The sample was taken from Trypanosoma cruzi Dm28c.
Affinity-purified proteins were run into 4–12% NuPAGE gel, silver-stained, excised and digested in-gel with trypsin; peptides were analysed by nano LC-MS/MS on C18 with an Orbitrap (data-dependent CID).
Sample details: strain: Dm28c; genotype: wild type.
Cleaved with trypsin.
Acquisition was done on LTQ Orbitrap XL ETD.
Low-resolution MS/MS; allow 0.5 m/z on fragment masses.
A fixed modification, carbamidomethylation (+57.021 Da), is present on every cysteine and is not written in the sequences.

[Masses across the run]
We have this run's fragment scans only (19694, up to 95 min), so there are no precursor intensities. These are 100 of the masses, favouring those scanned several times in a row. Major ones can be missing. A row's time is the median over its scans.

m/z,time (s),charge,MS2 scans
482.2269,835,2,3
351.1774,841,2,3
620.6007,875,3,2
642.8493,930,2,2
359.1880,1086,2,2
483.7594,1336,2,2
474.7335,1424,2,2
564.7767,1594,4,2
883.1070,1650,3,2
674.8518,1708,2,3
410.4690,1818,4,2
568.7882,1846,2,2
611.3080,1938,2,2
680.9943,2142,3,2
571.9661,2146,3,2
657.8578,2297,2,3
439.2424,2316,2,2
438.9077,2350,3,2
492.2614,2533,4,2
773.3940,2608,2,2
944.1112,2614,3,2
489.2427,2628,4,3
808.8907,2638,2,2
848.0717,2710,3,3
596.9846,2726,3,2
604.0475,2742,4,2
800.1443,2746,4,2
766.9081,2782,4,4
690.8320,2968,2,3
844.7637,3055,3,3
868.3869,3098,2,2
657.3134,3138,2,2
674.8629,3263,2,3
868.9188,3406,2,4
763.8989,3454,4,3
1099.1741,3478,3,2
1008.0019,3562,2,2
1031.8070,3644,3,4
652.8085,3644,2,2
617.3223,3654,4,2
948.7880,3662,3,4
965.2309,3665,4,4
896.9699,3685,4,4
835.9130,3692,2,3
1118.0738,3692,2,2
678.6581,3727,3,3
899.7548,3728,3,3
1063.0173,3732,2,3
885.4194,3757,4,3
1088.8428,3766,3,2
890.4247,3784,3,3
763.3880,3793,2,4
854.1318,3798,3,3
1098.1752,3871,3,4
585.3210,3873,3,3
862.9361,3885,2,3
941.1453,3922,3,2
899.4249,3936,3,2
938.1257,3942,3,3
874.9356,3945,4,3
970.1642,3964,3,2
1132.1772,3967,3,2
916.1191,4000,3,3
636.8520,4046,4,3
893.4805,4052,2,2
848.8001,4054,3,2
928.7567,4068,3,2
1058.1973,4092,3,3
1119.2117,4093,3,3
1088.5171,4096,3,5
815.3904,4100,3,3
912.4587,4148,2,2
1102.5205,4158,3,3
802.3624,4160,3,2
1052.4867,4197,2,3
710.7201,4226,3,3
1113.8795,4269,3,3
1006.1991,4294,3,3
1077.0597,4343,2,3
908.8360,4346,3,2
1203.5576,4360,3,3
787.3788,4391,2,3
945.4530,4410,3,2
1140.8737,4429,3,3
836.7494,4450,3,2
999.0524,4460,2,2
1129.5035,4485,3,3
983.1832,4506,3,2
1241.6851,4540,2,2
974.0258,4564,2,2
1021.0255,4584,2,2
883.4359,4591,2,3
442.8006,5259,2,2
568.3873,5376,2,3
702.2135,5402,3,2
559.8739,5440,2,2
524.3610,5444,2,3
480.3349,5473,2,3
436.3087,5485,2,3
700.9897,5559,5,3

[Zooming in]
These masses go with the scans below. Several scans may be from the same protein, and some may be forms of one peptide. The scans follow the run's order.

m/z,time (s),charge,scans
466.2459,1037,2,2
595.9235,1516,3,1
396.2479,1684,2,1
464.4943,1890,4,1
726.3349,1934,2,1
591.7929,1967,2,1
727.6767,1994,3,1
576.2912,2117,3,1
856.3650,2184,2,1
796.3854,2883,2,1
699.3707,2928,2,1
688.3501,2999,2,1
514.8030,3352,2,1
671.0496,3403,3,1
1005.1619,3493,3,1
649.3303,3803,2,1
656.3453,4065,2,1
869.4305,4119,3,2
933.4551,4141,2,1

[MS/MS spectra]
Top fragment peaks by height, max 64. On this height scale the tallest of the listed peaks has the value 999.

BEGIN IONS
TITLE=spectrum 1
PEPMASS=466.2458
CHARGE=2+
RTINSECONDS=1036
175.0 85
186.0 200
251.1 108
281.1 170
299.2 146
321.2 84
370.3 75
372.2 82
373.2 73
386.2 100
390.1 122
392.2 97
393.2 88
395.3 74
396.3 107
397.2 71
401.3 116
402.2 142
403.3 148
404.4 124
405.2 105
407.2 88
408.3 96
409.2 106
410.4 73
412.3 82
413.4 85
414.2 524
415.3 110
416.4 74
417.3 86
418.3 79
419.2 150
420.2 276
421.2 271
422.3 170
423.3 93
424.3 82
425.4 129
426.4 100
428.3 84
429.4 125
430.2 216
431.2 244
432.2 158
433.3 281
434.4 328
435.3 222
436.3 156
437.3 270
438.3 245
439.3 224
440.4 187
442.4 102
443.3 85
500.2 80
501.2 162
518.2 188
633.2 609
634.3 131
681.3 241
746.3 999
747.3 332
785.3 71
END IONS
Interpretation: GKLDQNEK
Chance of being right: 0.99
From: Isocitrate dehydrogenase [NADP] (C4B63_19g185, A0A2V2VIQ4)
What each peak is: 390.1 is y3, 518.2 is y4, 633.2 is y5, 746.3 is y6, 186.0 is b2, 299.2 is b3, 414.2 is b4, 785.3 is b7, 500.2 is y4-H2O, 501.2 is y4-NH3, 281.1 is b3-H2O, 415.3 is b4 13C, 634.3 is y5 13C, 747.3 is y6 13C

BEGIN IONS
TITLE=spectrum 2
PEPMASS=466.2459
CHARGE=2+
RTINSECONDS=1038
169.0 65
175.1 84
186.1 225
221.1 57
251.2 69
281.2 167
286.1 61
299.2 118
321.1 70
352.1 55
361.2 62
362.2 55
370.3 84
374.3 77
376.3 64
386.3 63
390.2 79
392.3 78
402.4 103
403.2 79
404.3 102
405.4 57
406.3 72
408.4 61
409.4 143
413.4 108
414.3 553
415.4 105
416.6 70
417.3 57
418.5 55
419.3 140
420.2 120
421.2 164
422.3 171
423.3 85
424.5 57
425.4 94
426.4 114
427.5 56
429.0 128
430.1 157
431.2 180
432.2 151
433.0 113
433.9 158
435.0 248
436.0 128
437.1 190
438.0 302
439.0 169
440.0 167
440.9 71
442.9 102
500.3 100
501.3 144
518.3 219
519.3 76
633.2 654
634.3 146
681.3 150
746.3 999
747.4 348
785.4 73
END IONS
Same precursor as scan 1 and at about the same time. Shared peaks include that scan's b2, b3, b4, b7, y3, y4, y5 and y6.
Interpretation: GKLDQNEK
Chance of being right: 0.99
From: Isocitrate dehydrogenase [NADP] (C4B63_19g185, A0A2V2VIQ4)
What each peak is: 390.2 is y3, 518.3 is y4, 633.2 is y5, 746.3 is y6, 438.0 is y7++, 186.1 is b2, 299.2 is b3, 414.3 is b4, 785.4 is b7, 169.0 is b2-NH3, 281.2 is b3-H2O, 386.3 is a4, 415.4 is b4 13C, 519.3 is y4 13C, 634.3 is y5 13C, 747.4 is y6 13C

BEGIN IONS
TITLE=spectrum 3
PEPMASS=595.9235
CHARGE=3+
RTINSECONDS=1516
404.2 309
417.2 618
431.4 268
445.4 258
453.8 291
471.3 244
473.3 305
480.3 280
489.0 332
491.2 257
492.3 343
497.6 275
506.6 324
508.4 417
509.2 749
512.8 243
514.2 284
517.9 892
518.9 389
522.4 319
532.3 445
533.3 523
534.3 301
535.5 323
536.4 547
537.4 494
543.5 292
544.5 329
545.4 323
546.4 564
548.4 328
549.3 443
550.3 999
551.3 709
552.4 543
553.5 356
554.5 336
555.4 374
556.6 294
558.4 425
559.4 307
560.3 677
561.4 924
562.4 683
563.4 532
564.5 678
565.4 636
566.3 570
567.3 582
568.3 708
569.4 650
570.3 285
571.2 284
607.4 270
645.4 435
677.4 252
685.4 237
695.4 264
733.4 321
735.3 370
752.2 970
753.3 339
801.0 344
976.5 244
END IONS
Interpretation: RDYGDQGNQGDYGGQR
Chance of being right: 0.98
From: Putative mitochondrial oligo U binding protein TBRGG1 (C3747_89g134, A0A2V2WIW4)
What each peak is: 417.2 is y4, 695.4 is y6, 752.2 is y7, 497.6 is y9++, 492.3 is b4, 607.4 is b5, 735.3 is b6, 453.8 is b8++, 517.9 is b9++, 546.4 is b10++, 685.4 is b12++, 753.3 is y7 13C

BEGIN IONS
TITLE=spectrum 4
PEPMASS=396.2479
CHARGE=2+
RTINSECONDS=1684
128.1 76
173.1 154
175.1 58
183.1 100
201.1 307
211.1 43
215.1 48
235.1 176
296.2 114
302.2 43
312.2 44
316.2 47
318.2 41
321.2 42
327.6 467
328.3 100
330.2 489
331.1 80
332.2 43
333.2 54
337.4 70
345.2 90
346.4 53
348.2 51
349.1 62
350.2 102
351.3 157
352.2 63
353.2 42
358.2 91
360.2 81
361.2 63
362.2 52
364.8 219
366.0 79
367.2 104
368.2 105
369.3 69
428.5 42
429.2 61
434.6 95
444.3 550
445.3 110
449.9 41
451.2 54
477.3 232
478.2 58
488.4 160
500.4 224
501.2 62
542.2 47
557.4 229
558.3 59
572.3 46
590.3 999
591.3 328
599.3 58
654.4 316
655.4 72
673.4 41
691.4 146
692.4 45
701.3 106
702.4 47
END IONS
Interpretation: HPIVIGR
Chance of being right: 0.98
From: Isocitrate dehydrogenase [NADP] (C4B63_19g185, A0A2V2VIQ4)
What each peak is: 175.1 is y1, 345.2 is y3, 444.3 is y4, 557.4 is y5, 654.4 is y6, 327.6 is y6++, 235.1 is b2, 348.2 is b3, 330.2 is b3-H2O, 429.2 is b4-H2O, 599.3 is b6-H2O, 445.3 is y4 13C, 558.3 is y5 13C, 655.4 is y6 13C

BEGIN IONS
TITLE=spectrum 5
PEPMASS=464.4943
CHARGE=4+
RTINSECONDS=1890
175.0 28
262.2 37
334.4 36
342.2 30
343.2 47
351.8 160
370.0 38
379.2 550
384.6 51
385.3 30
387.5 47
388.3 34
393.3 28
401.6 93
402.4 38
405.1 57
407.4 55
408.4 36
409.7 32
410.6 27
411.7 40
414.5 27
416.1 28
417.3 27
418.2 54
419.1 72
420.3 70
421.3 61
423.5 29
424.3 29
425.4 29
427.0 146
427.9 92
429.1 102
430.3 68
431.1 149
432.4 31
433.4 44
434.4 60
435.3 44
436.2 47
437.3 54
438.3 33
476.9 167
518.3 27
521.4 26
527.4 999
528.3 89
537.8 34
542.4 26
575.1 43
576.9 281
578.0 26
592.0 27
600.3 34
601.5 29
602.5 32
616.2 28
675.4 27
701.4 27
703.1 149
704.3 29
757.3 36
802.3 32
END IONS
Interpretation: DKTDDQVTVDAAHAIKK
Chance of being right: 0.99
From: Isocitrate dehydrogenase [NADP] (C4B63_19g185, A0A2V2VIQ4)
What each peak is: 427.0 is y8++, 476.9 is y9++, 527.4 is y10++, 576.9 is y11++, 703.1 is b6, 802.3 is b7, 401.6 is b7++, 379.2 is y11-H2O+++, 351.8 is y10+++ or b6++, 704.3 is b6 13C

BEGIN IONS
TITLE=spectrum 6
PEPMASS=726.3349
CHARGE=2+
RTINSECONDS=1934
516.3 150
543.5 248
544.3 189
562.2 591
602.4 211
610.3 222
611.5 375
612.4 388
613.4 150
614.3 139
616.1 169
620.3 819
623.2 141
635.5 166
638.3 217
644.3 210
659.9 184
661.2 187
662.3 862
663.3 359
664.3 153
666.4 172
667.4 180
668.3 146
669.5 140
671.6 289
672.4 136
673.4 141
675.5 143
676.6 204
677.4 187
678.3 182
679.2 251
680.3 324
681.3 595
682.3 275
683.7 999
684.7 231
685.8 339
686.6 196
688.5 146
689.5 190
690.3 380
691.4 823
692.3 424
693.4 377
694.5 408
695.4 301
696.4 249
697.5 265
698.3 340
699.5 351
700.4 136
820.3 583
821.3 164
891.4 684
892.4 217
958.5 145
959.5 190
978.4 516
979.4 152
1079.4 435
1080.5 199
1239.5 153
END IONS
Interpretation: VICTSAEECQVR
Chance of being right: 0.99
From: a variant or close relative of Putative mitochondrial oligo U binding protein TBRGG1 (C3747_89g134, A0A2V2WIW4)
What each peak is: 562.2 is y4, 691.4 is y5, 820.3 is y6, 891.4 is y7, 978.4 is y8, 1079.4 is y9, 1239.5 is y10, 620.3 is y10++, 692.3 is y5 13C, 821.3 is y6 13C, 892.4 is y7 13C, 979.4 is y8 13C, 1080.5 is y9 13C

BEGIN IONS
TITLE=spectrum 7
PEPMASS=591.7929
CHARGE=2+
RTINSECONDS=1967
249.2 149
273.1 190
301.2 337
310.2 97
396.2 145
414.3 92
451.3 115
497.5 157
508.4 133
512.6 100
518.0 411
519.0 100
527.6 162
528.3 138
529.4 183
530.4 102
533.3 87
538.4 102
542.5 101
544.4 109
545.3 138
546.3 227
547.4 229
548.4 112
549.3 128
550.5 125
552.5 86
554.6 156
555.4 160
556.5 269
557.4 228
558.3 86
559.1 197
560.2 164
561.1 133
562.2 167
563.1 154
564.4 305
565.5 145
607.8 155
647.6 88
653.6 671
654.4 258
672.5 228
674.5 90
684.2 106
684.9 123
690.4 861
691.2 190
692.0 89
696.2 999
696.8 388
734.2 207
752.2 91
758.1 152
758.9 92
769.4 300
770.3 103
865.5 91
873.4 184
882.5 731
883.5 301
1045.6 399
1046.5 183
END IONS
Interpretation: HYIDSTGVYK
Chance of being right: 0.99
From: EF-hand domain-containing protein (C4B63_97g25, A0A2V2UT39)
What each peak is: 310.2 is y2, 654.4 is y6, 769.4 is y7, 882.5 is y8, 1045.6 is y9, 301.2 is b2, 414.3 is b3, 529.4 is b4, 873.4 is b8, 549.3 is y5-H2O, 865.5 is y8-NH3, 396.2 is b3-H2O, 273.1 is a2, 770.3 is y7 13C, 883.5 is y8 13C, 1046.5 is y9 13C

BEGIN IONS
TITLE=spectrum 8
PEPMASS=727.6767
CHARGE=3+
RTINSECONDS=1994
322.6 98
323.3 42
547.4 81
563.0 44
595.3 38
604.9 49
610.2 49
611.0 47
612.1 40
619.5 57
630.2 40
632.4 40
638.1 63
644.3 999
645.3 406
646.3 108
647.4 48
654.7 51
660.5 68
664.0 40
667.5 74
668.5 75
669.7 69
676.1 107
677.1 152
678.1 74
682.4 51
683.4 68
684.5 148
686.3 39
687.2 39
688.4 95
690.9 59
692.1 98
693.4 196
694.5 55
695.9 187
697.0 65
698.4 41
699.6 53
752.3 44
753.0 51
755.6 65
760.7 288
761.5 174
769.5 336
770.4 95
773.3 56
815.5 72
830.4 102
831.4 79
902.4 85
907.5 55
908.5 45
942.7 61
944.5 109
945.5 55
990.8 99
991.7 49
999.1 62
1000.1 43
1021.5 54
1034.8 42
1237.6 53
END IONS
Interpretation: IALENAHSANSENGEPGESVR
Chance of being right: 0.99
From: Putative mitochondrial oligo U binding protein TBRGG1 (C3747_89g134, A0A2V2WIW4)
What each peak is: 547.4 is y5, 644.3 is y6, 322.6 is y6++, 773.3 is y7, 830.4 is y8, 944.5 is y9, 638.1 is y12++, 942.7 is y18++, 999.1 is y19++, 1034.8 is y20++, 907.5 is b9, 1021.5 is b10, 1237.6 is b12, 619.5 is b12++, 769.5 is b15++, 595.3 is b6-NH3, 695.9 is b14-H2O++, 760.7 is b15-H2O++, 645.3 is y6 13C, 945.5 is y9 13C

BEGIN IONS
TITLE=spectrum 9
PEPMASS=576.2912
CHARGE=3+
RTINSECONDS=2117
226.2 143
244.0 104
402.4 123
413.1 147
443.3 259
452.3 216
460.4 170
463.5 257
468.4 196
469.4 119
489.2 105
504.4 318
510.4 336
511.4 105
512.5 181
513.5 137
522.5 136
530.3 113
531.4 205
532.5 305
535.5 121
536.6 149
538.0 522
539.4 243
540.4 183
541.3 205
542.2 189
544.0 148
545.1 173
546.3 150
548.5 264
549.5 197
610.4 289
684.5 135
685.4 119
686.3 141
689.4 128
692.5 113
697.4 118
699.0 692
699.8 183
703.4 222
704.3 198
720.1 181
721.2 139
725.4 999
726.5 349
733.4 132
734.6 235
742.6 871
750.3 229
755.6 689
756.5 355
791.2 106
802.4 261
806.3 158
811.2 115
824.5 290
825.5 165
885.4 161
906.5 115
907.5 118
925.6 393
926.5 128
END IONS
Compared with scan 5, this peptide measures about 128.10 Da lighter. The peaks in common include that scan's b6 and b7. Shifted by that mass, divided by the ion's charge: scan 5's y9++ to 413.1 (y8++ here), y10++ to 463.5 (y9++ here).
Interpretation: DKTDDQVTVDAAHAIK
Chance of being right: 0.99
From: Isocitrate dehydrogenase [NADP] (C4B63_19g185, A0A2V2VIQ4)
What each peak is: 468.4 is y4, 539.4 is y5, 610.4 is y6, 725.4 is y7, 824.5 is y8, 413.1 is y8++, 925.6 is y9, 463.5 is y9++, 742.6 is y14++, 538.0 is y15+++, 703.4 is b6, 802.4 is b7, 452.3 is b8++, 699.0 is b13++, 734.6 is b14++, 791.2 is b15++, 686.3 is b6-NH3, 885.4 is b8-H2O, 726.5 is y7 13C, 825.5 is y8 13C, 926.5 is y9 13C

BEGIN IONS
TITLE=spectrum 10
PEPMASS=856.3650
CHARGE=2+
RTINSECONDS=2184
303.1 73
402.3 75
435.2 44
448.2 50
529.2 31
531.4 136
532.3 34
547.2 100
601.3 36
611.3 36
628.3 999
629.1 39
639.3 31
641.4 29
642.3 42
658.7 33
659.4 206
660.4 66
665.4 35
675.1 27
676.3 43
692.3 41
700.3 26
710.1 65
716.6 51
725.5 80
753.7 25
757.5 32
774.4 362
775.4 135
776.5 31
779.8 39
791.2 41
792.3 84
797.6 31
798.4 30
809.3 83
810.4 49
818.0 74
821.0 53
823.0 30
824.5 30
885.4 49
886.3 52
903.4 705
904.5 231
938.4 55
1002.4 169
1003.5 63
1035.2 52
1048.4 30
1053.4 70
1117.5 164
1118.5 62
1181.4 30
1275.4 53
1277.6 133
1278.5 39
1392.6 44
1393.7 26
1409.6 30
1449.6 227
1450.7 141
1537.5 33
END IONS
Interpretation: YVGDCDVEDQEVQR
Chance of being right: 0.99
From: EF-hand domain-containing protein (C4B63_97g25, A0A2V2UT39)
What each peak is: 303.1 is y2, 402.3 is y3, 531.4 is y4, 659.4 is y5, 774.4 is y6, 903.4 is y7, 1002.4 is y8, 1117.5 is y9, 1277.6 is y10, 639.3 is y10++, 1449.6 is y12, 725.5 is y12++, 435.2 is b4, 710.1 is b6, 809.3 is b7, 938.4 is b8, 1053.4 is b9, 1181.4 is b10, 1409.6 is b12, 1537.5 is b13, 641.4 is y5-H2O, 642.3 is y5-NH3, 757.5 is y6-NH3, 885.4 is y7-H2O, 886.3 is y7-NH3, 692.3 is b6-H2O, 791.2 is b7-H2O, 792.3 is b7-NH3, 532.3 is y4 13C, 660.4 is y5 13C, 775.4 is y6 13C, 810.4 is b7 13C, 904.5 is y7 13C, 1003.5 is y8 13C, 1118.5 is y9 13C, 1278.5 is y10 13C, 1450.7 is y12 13C

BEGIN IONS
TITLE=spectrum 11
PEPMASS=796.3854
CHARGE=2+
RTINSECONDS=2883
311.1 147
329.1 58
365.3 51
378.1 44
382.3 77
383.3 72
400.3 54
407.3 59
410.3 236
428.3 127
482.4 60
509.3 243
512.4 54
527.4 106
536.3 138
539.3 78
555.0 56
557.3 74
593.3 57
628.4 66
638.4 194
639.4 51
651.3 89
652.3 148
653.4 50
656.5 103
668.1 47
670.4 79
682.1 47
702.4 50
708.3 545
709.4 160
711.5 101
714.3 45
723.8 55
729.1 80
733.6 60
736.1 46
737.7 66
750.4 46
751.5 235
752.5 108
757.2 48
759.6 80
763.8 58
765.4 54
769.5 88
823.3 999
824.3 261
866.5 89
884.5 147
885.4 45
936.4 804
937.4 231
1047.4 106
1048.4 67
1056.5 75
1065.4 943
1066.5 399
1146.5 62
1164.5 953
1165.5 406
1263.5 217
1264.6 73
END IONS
Interpretation: VAGTVVELDGDEMTR
Chance of being right: 0.99
From: Isocitrate dehydrogenase [NADP] (C4B63_19g185, A0A2V2VIQ4)
What each peak is: 407.3 is y3, 536.3 is y4, 651.3 is y5, 708.3 is y6, 823.3 is y7, 936.4 is y8, 1065.4 is y9, 1164.5 is y10, 1263.5 is y11, 711.5 is y13++, 329.1 is b4, 428.3 is b5, 527.4 is b6, 656.5 is b7, 769.5 is b8, 884.5 is b9, 1056.5 is b11, 1047.4 is y9-H2O, 1146.5 is y10-H2O, 311.1 is b4-H2O, 410.3 is b5-H2O, 509.3 is b6-H2O, 638.4 is b7-H2O, 751.5 is b8-H2O, 866.5 is b9-H2O, 400.3 is a5, 628.4 is a7, 709.4 is y6 13C, 752.5 is b8-H2O 13C, 824.3 is y7 13C, 885.4 is b9 13C, 937.4 is y8 13C, 1066.5 is y9 13C, 1165.5 is y10 13C, 1264.6 is y11 13C

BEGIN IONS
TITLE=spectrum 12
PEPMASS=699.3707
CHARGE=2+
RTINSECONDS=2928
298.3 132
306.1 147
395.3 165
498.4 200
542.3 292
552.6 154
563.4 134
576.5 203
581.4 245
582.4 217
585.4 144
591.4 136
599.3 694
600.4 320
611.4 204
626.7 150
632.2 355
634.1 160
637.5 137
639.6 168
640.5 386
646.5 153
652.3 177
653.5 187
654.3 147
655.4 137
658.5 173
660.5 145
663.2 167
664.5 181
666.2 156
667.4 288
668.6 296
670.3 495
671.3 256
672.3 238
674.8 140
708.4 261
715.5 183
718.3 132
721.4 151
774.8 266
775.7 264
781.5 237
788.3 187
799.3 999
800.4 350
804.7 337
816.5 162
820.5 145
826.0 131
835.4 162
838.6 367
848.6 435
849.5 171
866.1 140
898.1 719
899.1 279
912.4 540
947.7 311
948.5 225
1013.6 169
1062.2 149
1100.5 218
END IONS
Interpretation: VVVSTIEAGFM(+15.99)TK
Chance of being right: 0.99
From: Isocitrate dehydrogenase [NADP] (C4B63_19g185, A0A2V2VIQ4)
What each peak is: 395.3 is y3, 542.3 is y4, 670.3 is y6, 799.3 is y7, 912.4 is y8, 1100.5 is y10, 298.3 is b3, 652.3 is y6-H2O, 581.4 is b6-H2O, 781.5 is b8-H2O, 599.3 is b6 or y5, 671.3 is y6 13C, 800.4 is y7 13C

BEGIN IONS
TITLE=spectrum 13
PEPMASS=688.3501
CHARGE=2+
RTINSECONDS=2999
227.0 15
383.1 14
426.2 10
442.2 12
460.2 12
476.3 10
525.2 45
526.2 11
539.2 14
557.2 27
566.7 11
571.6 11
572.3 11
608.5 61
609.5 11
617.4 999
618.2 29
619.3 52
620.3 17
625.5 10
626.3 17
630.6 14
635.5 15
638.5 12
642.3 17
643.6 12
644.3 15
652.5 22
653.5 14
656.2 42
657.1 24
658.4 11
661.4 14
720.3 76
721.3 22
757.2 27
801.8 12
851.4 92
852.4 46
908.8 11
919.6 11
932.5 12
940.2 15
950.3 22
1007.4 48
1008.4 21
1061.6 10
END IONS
Interpretation: AAPEGVMTPVEFK
Chance of being right: 0.99
From: EF-hand domain-containing protein (C4B63_97g25, A0A2V2UT39)
What each peak is: 619.3 is y5, 720.3 is y6, 851.4 is y7, 950.3 is y8, 1007.4 is y9, 617.4 is y11++, 525.2 is b6, 656.2 is b7, 757.2 is b8, 526.2 is b6 13C, 620.3 is y5 13C, 657.1 is b7 13C, 721.3 is y6 13C, 852.4 is y7 13C, 1008.4 is y9 13C

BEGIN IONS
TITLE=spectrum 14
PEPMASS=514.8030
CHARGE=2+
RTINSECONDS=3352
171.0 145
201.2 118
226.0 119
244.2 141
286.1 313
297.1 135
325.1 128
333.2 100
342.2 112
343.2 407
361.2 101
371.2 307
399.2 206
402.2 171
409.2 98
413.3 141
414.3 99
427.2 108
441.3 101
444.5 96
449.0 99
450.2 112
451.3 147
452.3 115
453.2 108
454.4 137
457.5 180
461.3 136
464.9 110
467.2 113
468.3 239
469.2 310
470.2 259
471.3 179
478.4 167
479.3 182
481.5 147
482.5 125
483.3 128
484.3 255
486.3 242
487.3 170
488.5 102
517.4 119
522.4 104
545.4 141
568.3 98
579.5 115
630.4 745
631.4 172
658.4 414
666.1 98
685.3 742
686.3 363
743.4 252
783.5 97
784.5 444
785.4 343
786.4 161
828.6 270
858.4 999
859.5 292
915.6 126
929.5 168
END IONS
Interpretation: VADLLDLAAK
Chance of being right: 0.95
From: Serine hydroxymethyltransferase (TCDM_06729, V5BBD6)
What each peak is: 402.2 is y4, 517.4 is y5, 630.4 is y6, 743.4 is y7, 858.4 is y8, 929.5 is y9, 171.0 is b2, 286.1 is b3, 399.2 is b4, 371.2 is a4, 631.4 is y6 13C, 859.5 is y8 13C

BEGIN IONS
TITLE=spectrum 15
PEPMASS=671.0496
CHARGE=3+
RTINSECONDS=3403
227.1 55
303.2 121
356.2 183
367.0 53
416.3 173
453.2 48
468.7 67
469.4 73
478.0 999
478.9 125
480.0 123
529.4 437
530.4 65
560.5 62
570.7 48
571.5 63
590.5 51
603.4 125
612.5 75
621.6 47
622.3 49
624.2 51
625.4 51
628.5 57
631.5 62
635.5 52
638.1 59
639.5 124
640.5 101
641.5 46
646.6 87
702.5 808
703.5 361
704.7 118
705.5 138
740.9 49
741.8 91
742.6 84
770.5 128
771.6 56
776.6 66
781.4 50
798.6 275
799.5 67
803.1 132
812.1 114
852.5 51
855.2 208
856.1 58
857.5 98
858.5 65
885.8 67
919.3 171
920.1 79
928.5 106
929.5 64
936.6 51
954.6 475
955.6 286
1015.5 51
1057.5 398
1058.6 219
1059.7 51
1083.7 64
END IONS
Interpretation: AAPHLLVPEEPSLQLIQR
Chance of being right: 0.99
From: a variant or close relative of Putative mitochondrial oligo U binding protein TBRGG1 (C3747_89g134, A0A2V2WIW4)
What each peak is: 303.2 is y2, 416.3 is y3, 770.5 is y6, 857.5 is y7, 954.6 is y8, 478.0 is y8++, 1083.7 is y9, 603.4 is b6, 702.5 is b7, 928.5 is b9, 1057.5 is b10, 621.6 is b12++, 741.8 is b14++, 798.6 is b15++, 855.2 is b16++, 919.3 is b17++, 936.6 is y8-H2O, 646.6 is y11-H2O++, 781.4 is b8-H2O, 529.4 is y4 or b10++, 703.5 is b7 13C, 771.6 is y6 13C, 858.5 is y7 13C, 929.5 is b9 13C, 955.6 is y8 13C, 1058.6 is b10 13C

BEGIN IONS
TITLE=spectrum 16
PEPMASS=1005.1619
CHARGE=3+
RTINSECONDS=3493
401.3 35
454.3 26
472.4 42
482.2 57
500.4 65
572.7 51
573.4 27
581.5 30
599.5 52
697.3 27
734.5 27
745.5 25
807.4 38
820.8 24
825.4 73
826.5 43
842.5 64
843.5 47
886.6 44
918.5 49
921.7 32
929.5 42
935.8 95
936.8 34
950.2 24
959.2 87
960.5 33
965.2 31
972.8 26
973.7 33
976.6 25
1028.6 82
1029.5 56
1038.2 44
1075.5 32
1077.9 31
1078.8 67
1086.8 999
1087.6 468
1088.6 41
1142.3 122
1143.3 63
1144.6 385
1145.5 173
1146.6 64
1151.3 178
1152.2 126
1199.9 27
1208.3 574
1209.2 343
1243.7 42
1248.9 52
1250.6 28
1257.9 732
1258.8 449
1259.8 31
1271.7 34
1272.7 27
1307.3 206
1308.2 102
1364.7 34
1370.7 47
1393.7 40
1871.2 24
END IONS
Interpretation: ATDLVVNEPGTFEIHFVPECGGAAQVQK
Chance of being right: 0.90
From: Isocitrate dehydrogenase [NADP] (C4B63_19g185, A0A2V2VIQ4)
What each peak is: 573.4 is y5, 918.5 is y9, 1144.6 is y11, 1243.7 is y12, 959.2 is y17++, 1038.2 is y19++, 1086.8 is y20++, 1151.3 is y21++, 1208.3 is y22++, 1257.9 is y23++, 1307.3 is y24++, 401.3 is b4, 500.4 is b5, 599.5 is b6, 842.5 is b8, 935.8 is b17++, 1142.3 is y21-H2O++, 482.2 is b5-H2O, 581.5 is b6-H2O, 825.4 is b8-NH3, 472.4 is a5, 826.5 is b8-NH3 13C, 1145.5 is y11 13C

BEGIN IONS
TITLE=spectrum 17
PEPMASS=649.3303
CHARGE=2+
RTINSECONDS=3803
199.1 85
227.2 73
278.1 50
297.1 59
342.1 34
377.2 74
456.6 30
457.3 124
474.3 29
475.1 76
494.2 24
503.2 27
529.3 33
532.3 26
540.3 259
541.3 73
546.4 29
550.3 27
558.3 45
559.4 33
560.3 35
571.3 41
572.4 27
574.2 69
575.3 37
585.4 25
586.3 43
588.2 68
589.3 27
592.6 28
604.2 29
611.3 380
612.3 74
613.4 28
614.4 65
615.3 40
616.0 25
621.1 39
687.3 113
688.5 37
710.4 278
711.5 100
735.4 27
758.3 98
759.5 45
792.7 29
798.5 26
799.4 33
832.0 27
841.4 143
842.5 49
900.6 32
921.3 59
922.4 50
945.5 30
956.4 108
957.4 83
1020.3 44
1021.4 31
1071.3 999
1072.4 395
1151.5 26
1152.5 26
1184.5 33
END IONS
Interpretation: LIDDMVAYVMK
Chance of being right: 0.99
From: Isocitrate dehydrogenase [NADP] (C4B63_19g185, A0A2V2VIQ4)
What each peak is: 278.1 is y2, 377.2 is y3, 540.3 is y4, 611.3 is y5, 710.4 is y6, 841.4 is y7, 956.4 is y8, 1071.3 is y9, 1184.5 is y10, 227.2 is b2, 342.1 is b3, 457.3 is b4, 588.2 is b5, 687.3 is b6, 758.3 is b7, 921.3 is b8, 1151.5 is b10, 199.1 is a2, 560.3 is a5, 541.3 is y4 13C, 589.3 is b5 13C, 612.3 is y5 13C, 688.5 is b6 13C, 711.5 is y6 13C, 842.5 is y7 13C, 957.4 is y8 13C, 1072.4 is y9 13C

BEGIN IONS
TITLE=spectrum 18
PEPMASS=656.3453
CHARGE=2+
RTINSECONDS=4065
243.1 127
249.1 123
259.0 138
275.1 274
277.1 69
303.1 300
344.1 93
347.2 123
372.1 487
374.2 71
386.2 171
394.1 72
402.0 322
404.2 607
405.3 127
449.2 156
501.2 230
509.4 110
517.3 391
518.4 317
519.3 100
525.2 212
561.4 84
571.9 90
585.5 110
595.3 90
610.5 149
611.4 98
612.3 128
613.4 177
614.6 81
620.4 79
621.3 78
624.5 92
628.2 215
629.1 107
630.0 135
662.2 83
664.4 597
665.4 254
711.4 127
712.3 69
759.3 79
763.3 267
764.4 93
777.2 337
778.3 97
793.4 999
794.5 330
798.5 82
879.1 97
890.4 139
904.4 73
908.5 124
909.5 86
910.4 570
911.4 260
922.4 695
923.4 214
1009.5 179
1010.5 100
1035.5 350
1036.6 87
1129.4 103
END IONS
Interpretation: EFLEEFLGTVK
Chance of being right: 0.99
From: Putative mitochondrial oligo U binding protein TBRGG1 (C3747_89g134, A0A2V2WIW4)
What each peak is: 347.2 is y3, 404.2 is y4, 517.3 is y5, 664.4 is y6, 793.4 is y7, 922.4 is y8, 1035.5 is y9, 277.1 is b2, 908.5 is b7, 386.2 is y4-H2O, 904.4 is y8-H2O, 259.0 is b2-H2O, 372.1 is b3-H2O, 501.2 is b4-H2O, 777.2 is b6-H2O, 890.4 is b7-H2O, 249.1 is a2, 405.3 is y4 13C, 665.4 is y6 13C, 778.3 is b6-H2O 13C, 794.5 is y7 13C, 909.5 is b7 13C, 923.4 is y8 13C, 1036.6 is y9 13C

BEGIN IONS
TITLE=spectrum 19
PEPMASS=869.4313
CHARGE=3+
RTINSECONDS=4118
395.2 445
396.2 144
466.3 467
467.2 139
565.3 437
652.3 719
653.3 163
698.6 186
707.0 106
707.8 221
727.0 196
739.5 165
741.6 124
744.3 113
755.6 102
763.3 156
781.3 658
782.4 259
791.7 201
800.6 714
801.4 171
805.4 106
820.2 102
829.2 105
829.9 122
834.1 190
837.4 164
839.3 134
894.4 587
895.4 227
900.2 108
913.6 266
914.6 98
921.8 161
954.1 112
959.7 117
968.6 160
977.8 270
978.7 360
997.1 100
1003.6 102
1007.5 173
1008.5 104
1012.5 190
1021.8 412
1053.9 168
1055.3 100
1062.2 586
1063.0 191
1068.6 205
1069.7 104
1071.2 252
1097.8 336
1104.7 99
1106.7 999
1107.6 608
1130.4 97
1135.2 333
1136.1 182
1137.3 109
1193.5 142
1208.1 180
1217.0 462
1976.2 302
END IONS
Interpretation: AIDTVGFHTDEQVGEILESVAGYR
Chance of being right: 0.90
From: Putative mitochondrial oligo U binding protein TBRGG1 (C3747_89g134, A0A2V2WIW4)
What each peak is: 395.2 is y3, 466.3 is y4, 565.3 is y5, 652.3 is y6, 781.3 is y7, 894.4 is y8, 1007.5 is y9, 1193.5 is y11, 1053.9 is y19++, 707.8 is b13++, 800.6 is b15++, 913.6 is b17++, 977.8 is b18++, 1021.8 is b19++, 1071.2 is b20++, 1106.7 is b21++, 1135.2 is b22++, 1217.0 is b23++, 763.3 is y7-H2O, 727.0 is b14-H2O++, 1012.5 is b19-H2O++, 1062.2 is b20-H2O++, 396.2 is y3 13C, 467.2 is y4 13C, 653.3 is y6 13C, 782.4 is y7 13C, 895.4 is y8 13C, 1008.5 is y9 13C

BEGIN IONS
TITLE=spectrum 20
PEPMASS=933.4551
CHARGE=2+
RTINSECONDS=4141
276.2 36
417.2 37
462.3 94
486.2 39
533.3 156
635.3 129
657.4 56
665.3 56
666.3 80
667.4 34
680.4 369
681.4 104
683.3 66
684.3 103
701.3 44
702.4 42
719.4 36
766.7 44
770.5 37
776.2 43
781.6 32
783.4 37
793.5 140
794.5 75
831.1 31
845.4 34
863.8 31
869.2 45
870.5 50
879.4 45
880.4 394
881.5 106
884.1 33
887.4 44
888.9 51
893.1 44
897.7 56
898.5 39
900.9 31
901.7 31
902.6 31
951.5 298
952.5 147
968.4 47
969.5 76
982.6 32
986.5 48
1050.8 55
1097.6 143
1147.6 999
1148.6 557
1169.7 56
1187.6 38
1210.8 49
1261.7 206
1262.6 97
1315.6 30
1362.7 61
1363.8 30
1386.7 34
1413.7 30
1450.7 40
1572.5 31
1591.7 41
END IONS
Interpretation: GEETSTNPVASIFAWTR
Chance of being right: 0.99
From: Isocitrate dehydrogenase [NADP] (C4B63_19g185, A0A2V2VIQ4)
What each peak is: 276.2 is y2, 462.3 is y3, 533.3 is y4, 680.4 is y5, 793.5 is y6, 880.4 is y7, 951.5 is y8, 1147.6 is y10, 1261.7 is y11, 1362.7 is y12, 417.2 is b4, 719.4 is b7, 986.5 is b10, 486.2 is b5-H2O, 701.3 is b7-H2O, 968.4 is b10-H2O, 969.5 is b10-NH3, 1169.7 is b12-NH3, 1315.6 is b13-H2O, 1386.7 is b14-H2O, 887.4 is a9, 681.4 is y5 13C, 794.5 is y6 13C, 881.5 is y7 13C, 952.5 is y8 13C, 1148.6 is y10 13C, 1262.6 is y11 13C, 1363.8 is y12 13C

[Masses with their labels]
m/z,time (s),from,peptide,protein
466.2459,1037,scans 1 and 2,GKLDQNEK,Isocitrate dehydrogenase [NADP] (A0A2V2VIQ4)
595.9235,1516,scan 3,RDYGDQGNQGDYGGQR,Putative mitochondrial oligo U binding protein TBRGG1 (A0A2V2WIW4)
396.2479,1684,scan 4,HPIVIGR,Isocitrate dehydrogenase [NADP] (A0A2V2VIQ4)
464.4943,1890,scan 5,DKTDDQVTVDAAHAIKK,Isocitrate dehydrogenase [NADP] (A0A2V2VIQ4)
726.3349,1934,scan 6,VICTSAEECQVR,a variant or close relative of Putative mitochondrial oligo U binding protein TBRGG1 (A0A2V2WIW4)
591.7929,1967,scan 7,HYIDSTGVYK,EF-hand domain-containing protein (A0A2V2UT39)
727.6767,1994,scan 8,IALENAHSANSENGEPGESVR,Putative mitochondrial oligo U binding protein TBRGG1 (A0A2V2WIW4)
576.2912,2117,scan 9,DKTDDQVTVDAAHAIK,Isocitrate dehydrogenase [NADP] (A0A2V2VIQ4)
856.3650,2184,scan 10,YVGDCDVEDQEVQR,EF-hand domain-containing protein (A0A2V2UT39)
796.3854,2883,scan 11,VAGTVVELDGDEMTR,Isocitrate dehydrogenase [NADP] (A0A2V2VIQ4)
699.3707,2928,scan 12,VVVSTIEAGFM(+15.99)TK,Isocitrate dehydrogenase [NADP] (A0A2V2VIQ4)
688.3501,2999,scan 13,AAPEGVMTPVEFK,EF-hand domain-containing protein (A0A2V2UT39)
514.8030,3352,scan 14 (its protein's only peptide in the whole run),VADLLDLAAK,Serine hydroxymethyltransferase (V5BBD6) (rests on one peptide)
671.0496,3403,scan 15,AAPHLLVPEEPSLQLIQR,a variant or close relative of Putative mitochondrial oligo U binding protein TBRGG1 (A0A2V2WIW4)
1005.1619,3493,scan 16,ATDLVVNEPGTFEIHFVPECGGAAQVQK,Isocitrate dehydrogenase [NADP] (A0A2V2VIQ4)
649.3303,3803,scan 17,LIDDMVAYVMK,Isocitrate dehydrogenase [NADP] (A0A2V2VIQ4)
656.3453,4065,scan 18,EFLEEFLGTVK,Putative mitochondrial oligo U binding protein TBRGG1 (A0A2V2WIW4)
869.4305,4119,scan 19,AIDTVGFHTDEQVGEILESVAGYR,Putative mitochondrial oligo U binding protein TBRGG1 (A0A2V2WIW4)
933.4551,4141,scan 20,GEETSTNPVASIFAWTR,Isocitrate dehydrogenase [NADP] (A0A2V2VIQ4)

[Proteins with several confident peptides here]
- Scans 1, 2, 4, 5, 9, 11, 12, 16, 17 and 20: 9 peptides of Isocitrate dehydrogenase [NADP] (C4B63_19g185, A0A2V2VIQ4). These scans cover residues 7-21, 51-67, 127-133, 142-169, 250-260, 322-338, 344-351 and 362-374 of its 414 residues.
- Scans 3, 6, 8, 15, 18 and 19: 6 peptides of Putative mitochondrial oligo U binding protein TBRGG1 (C3747_89g134, A0A2V2WIW4) or of its close relatives.
- Scans 7, 10 and 13: 3 peptides of EF-hand domain-containing protein (C4B63_97g25, A0A2V2UT39). These scans cover residues 36-58 and 163-176 of its 220 residues.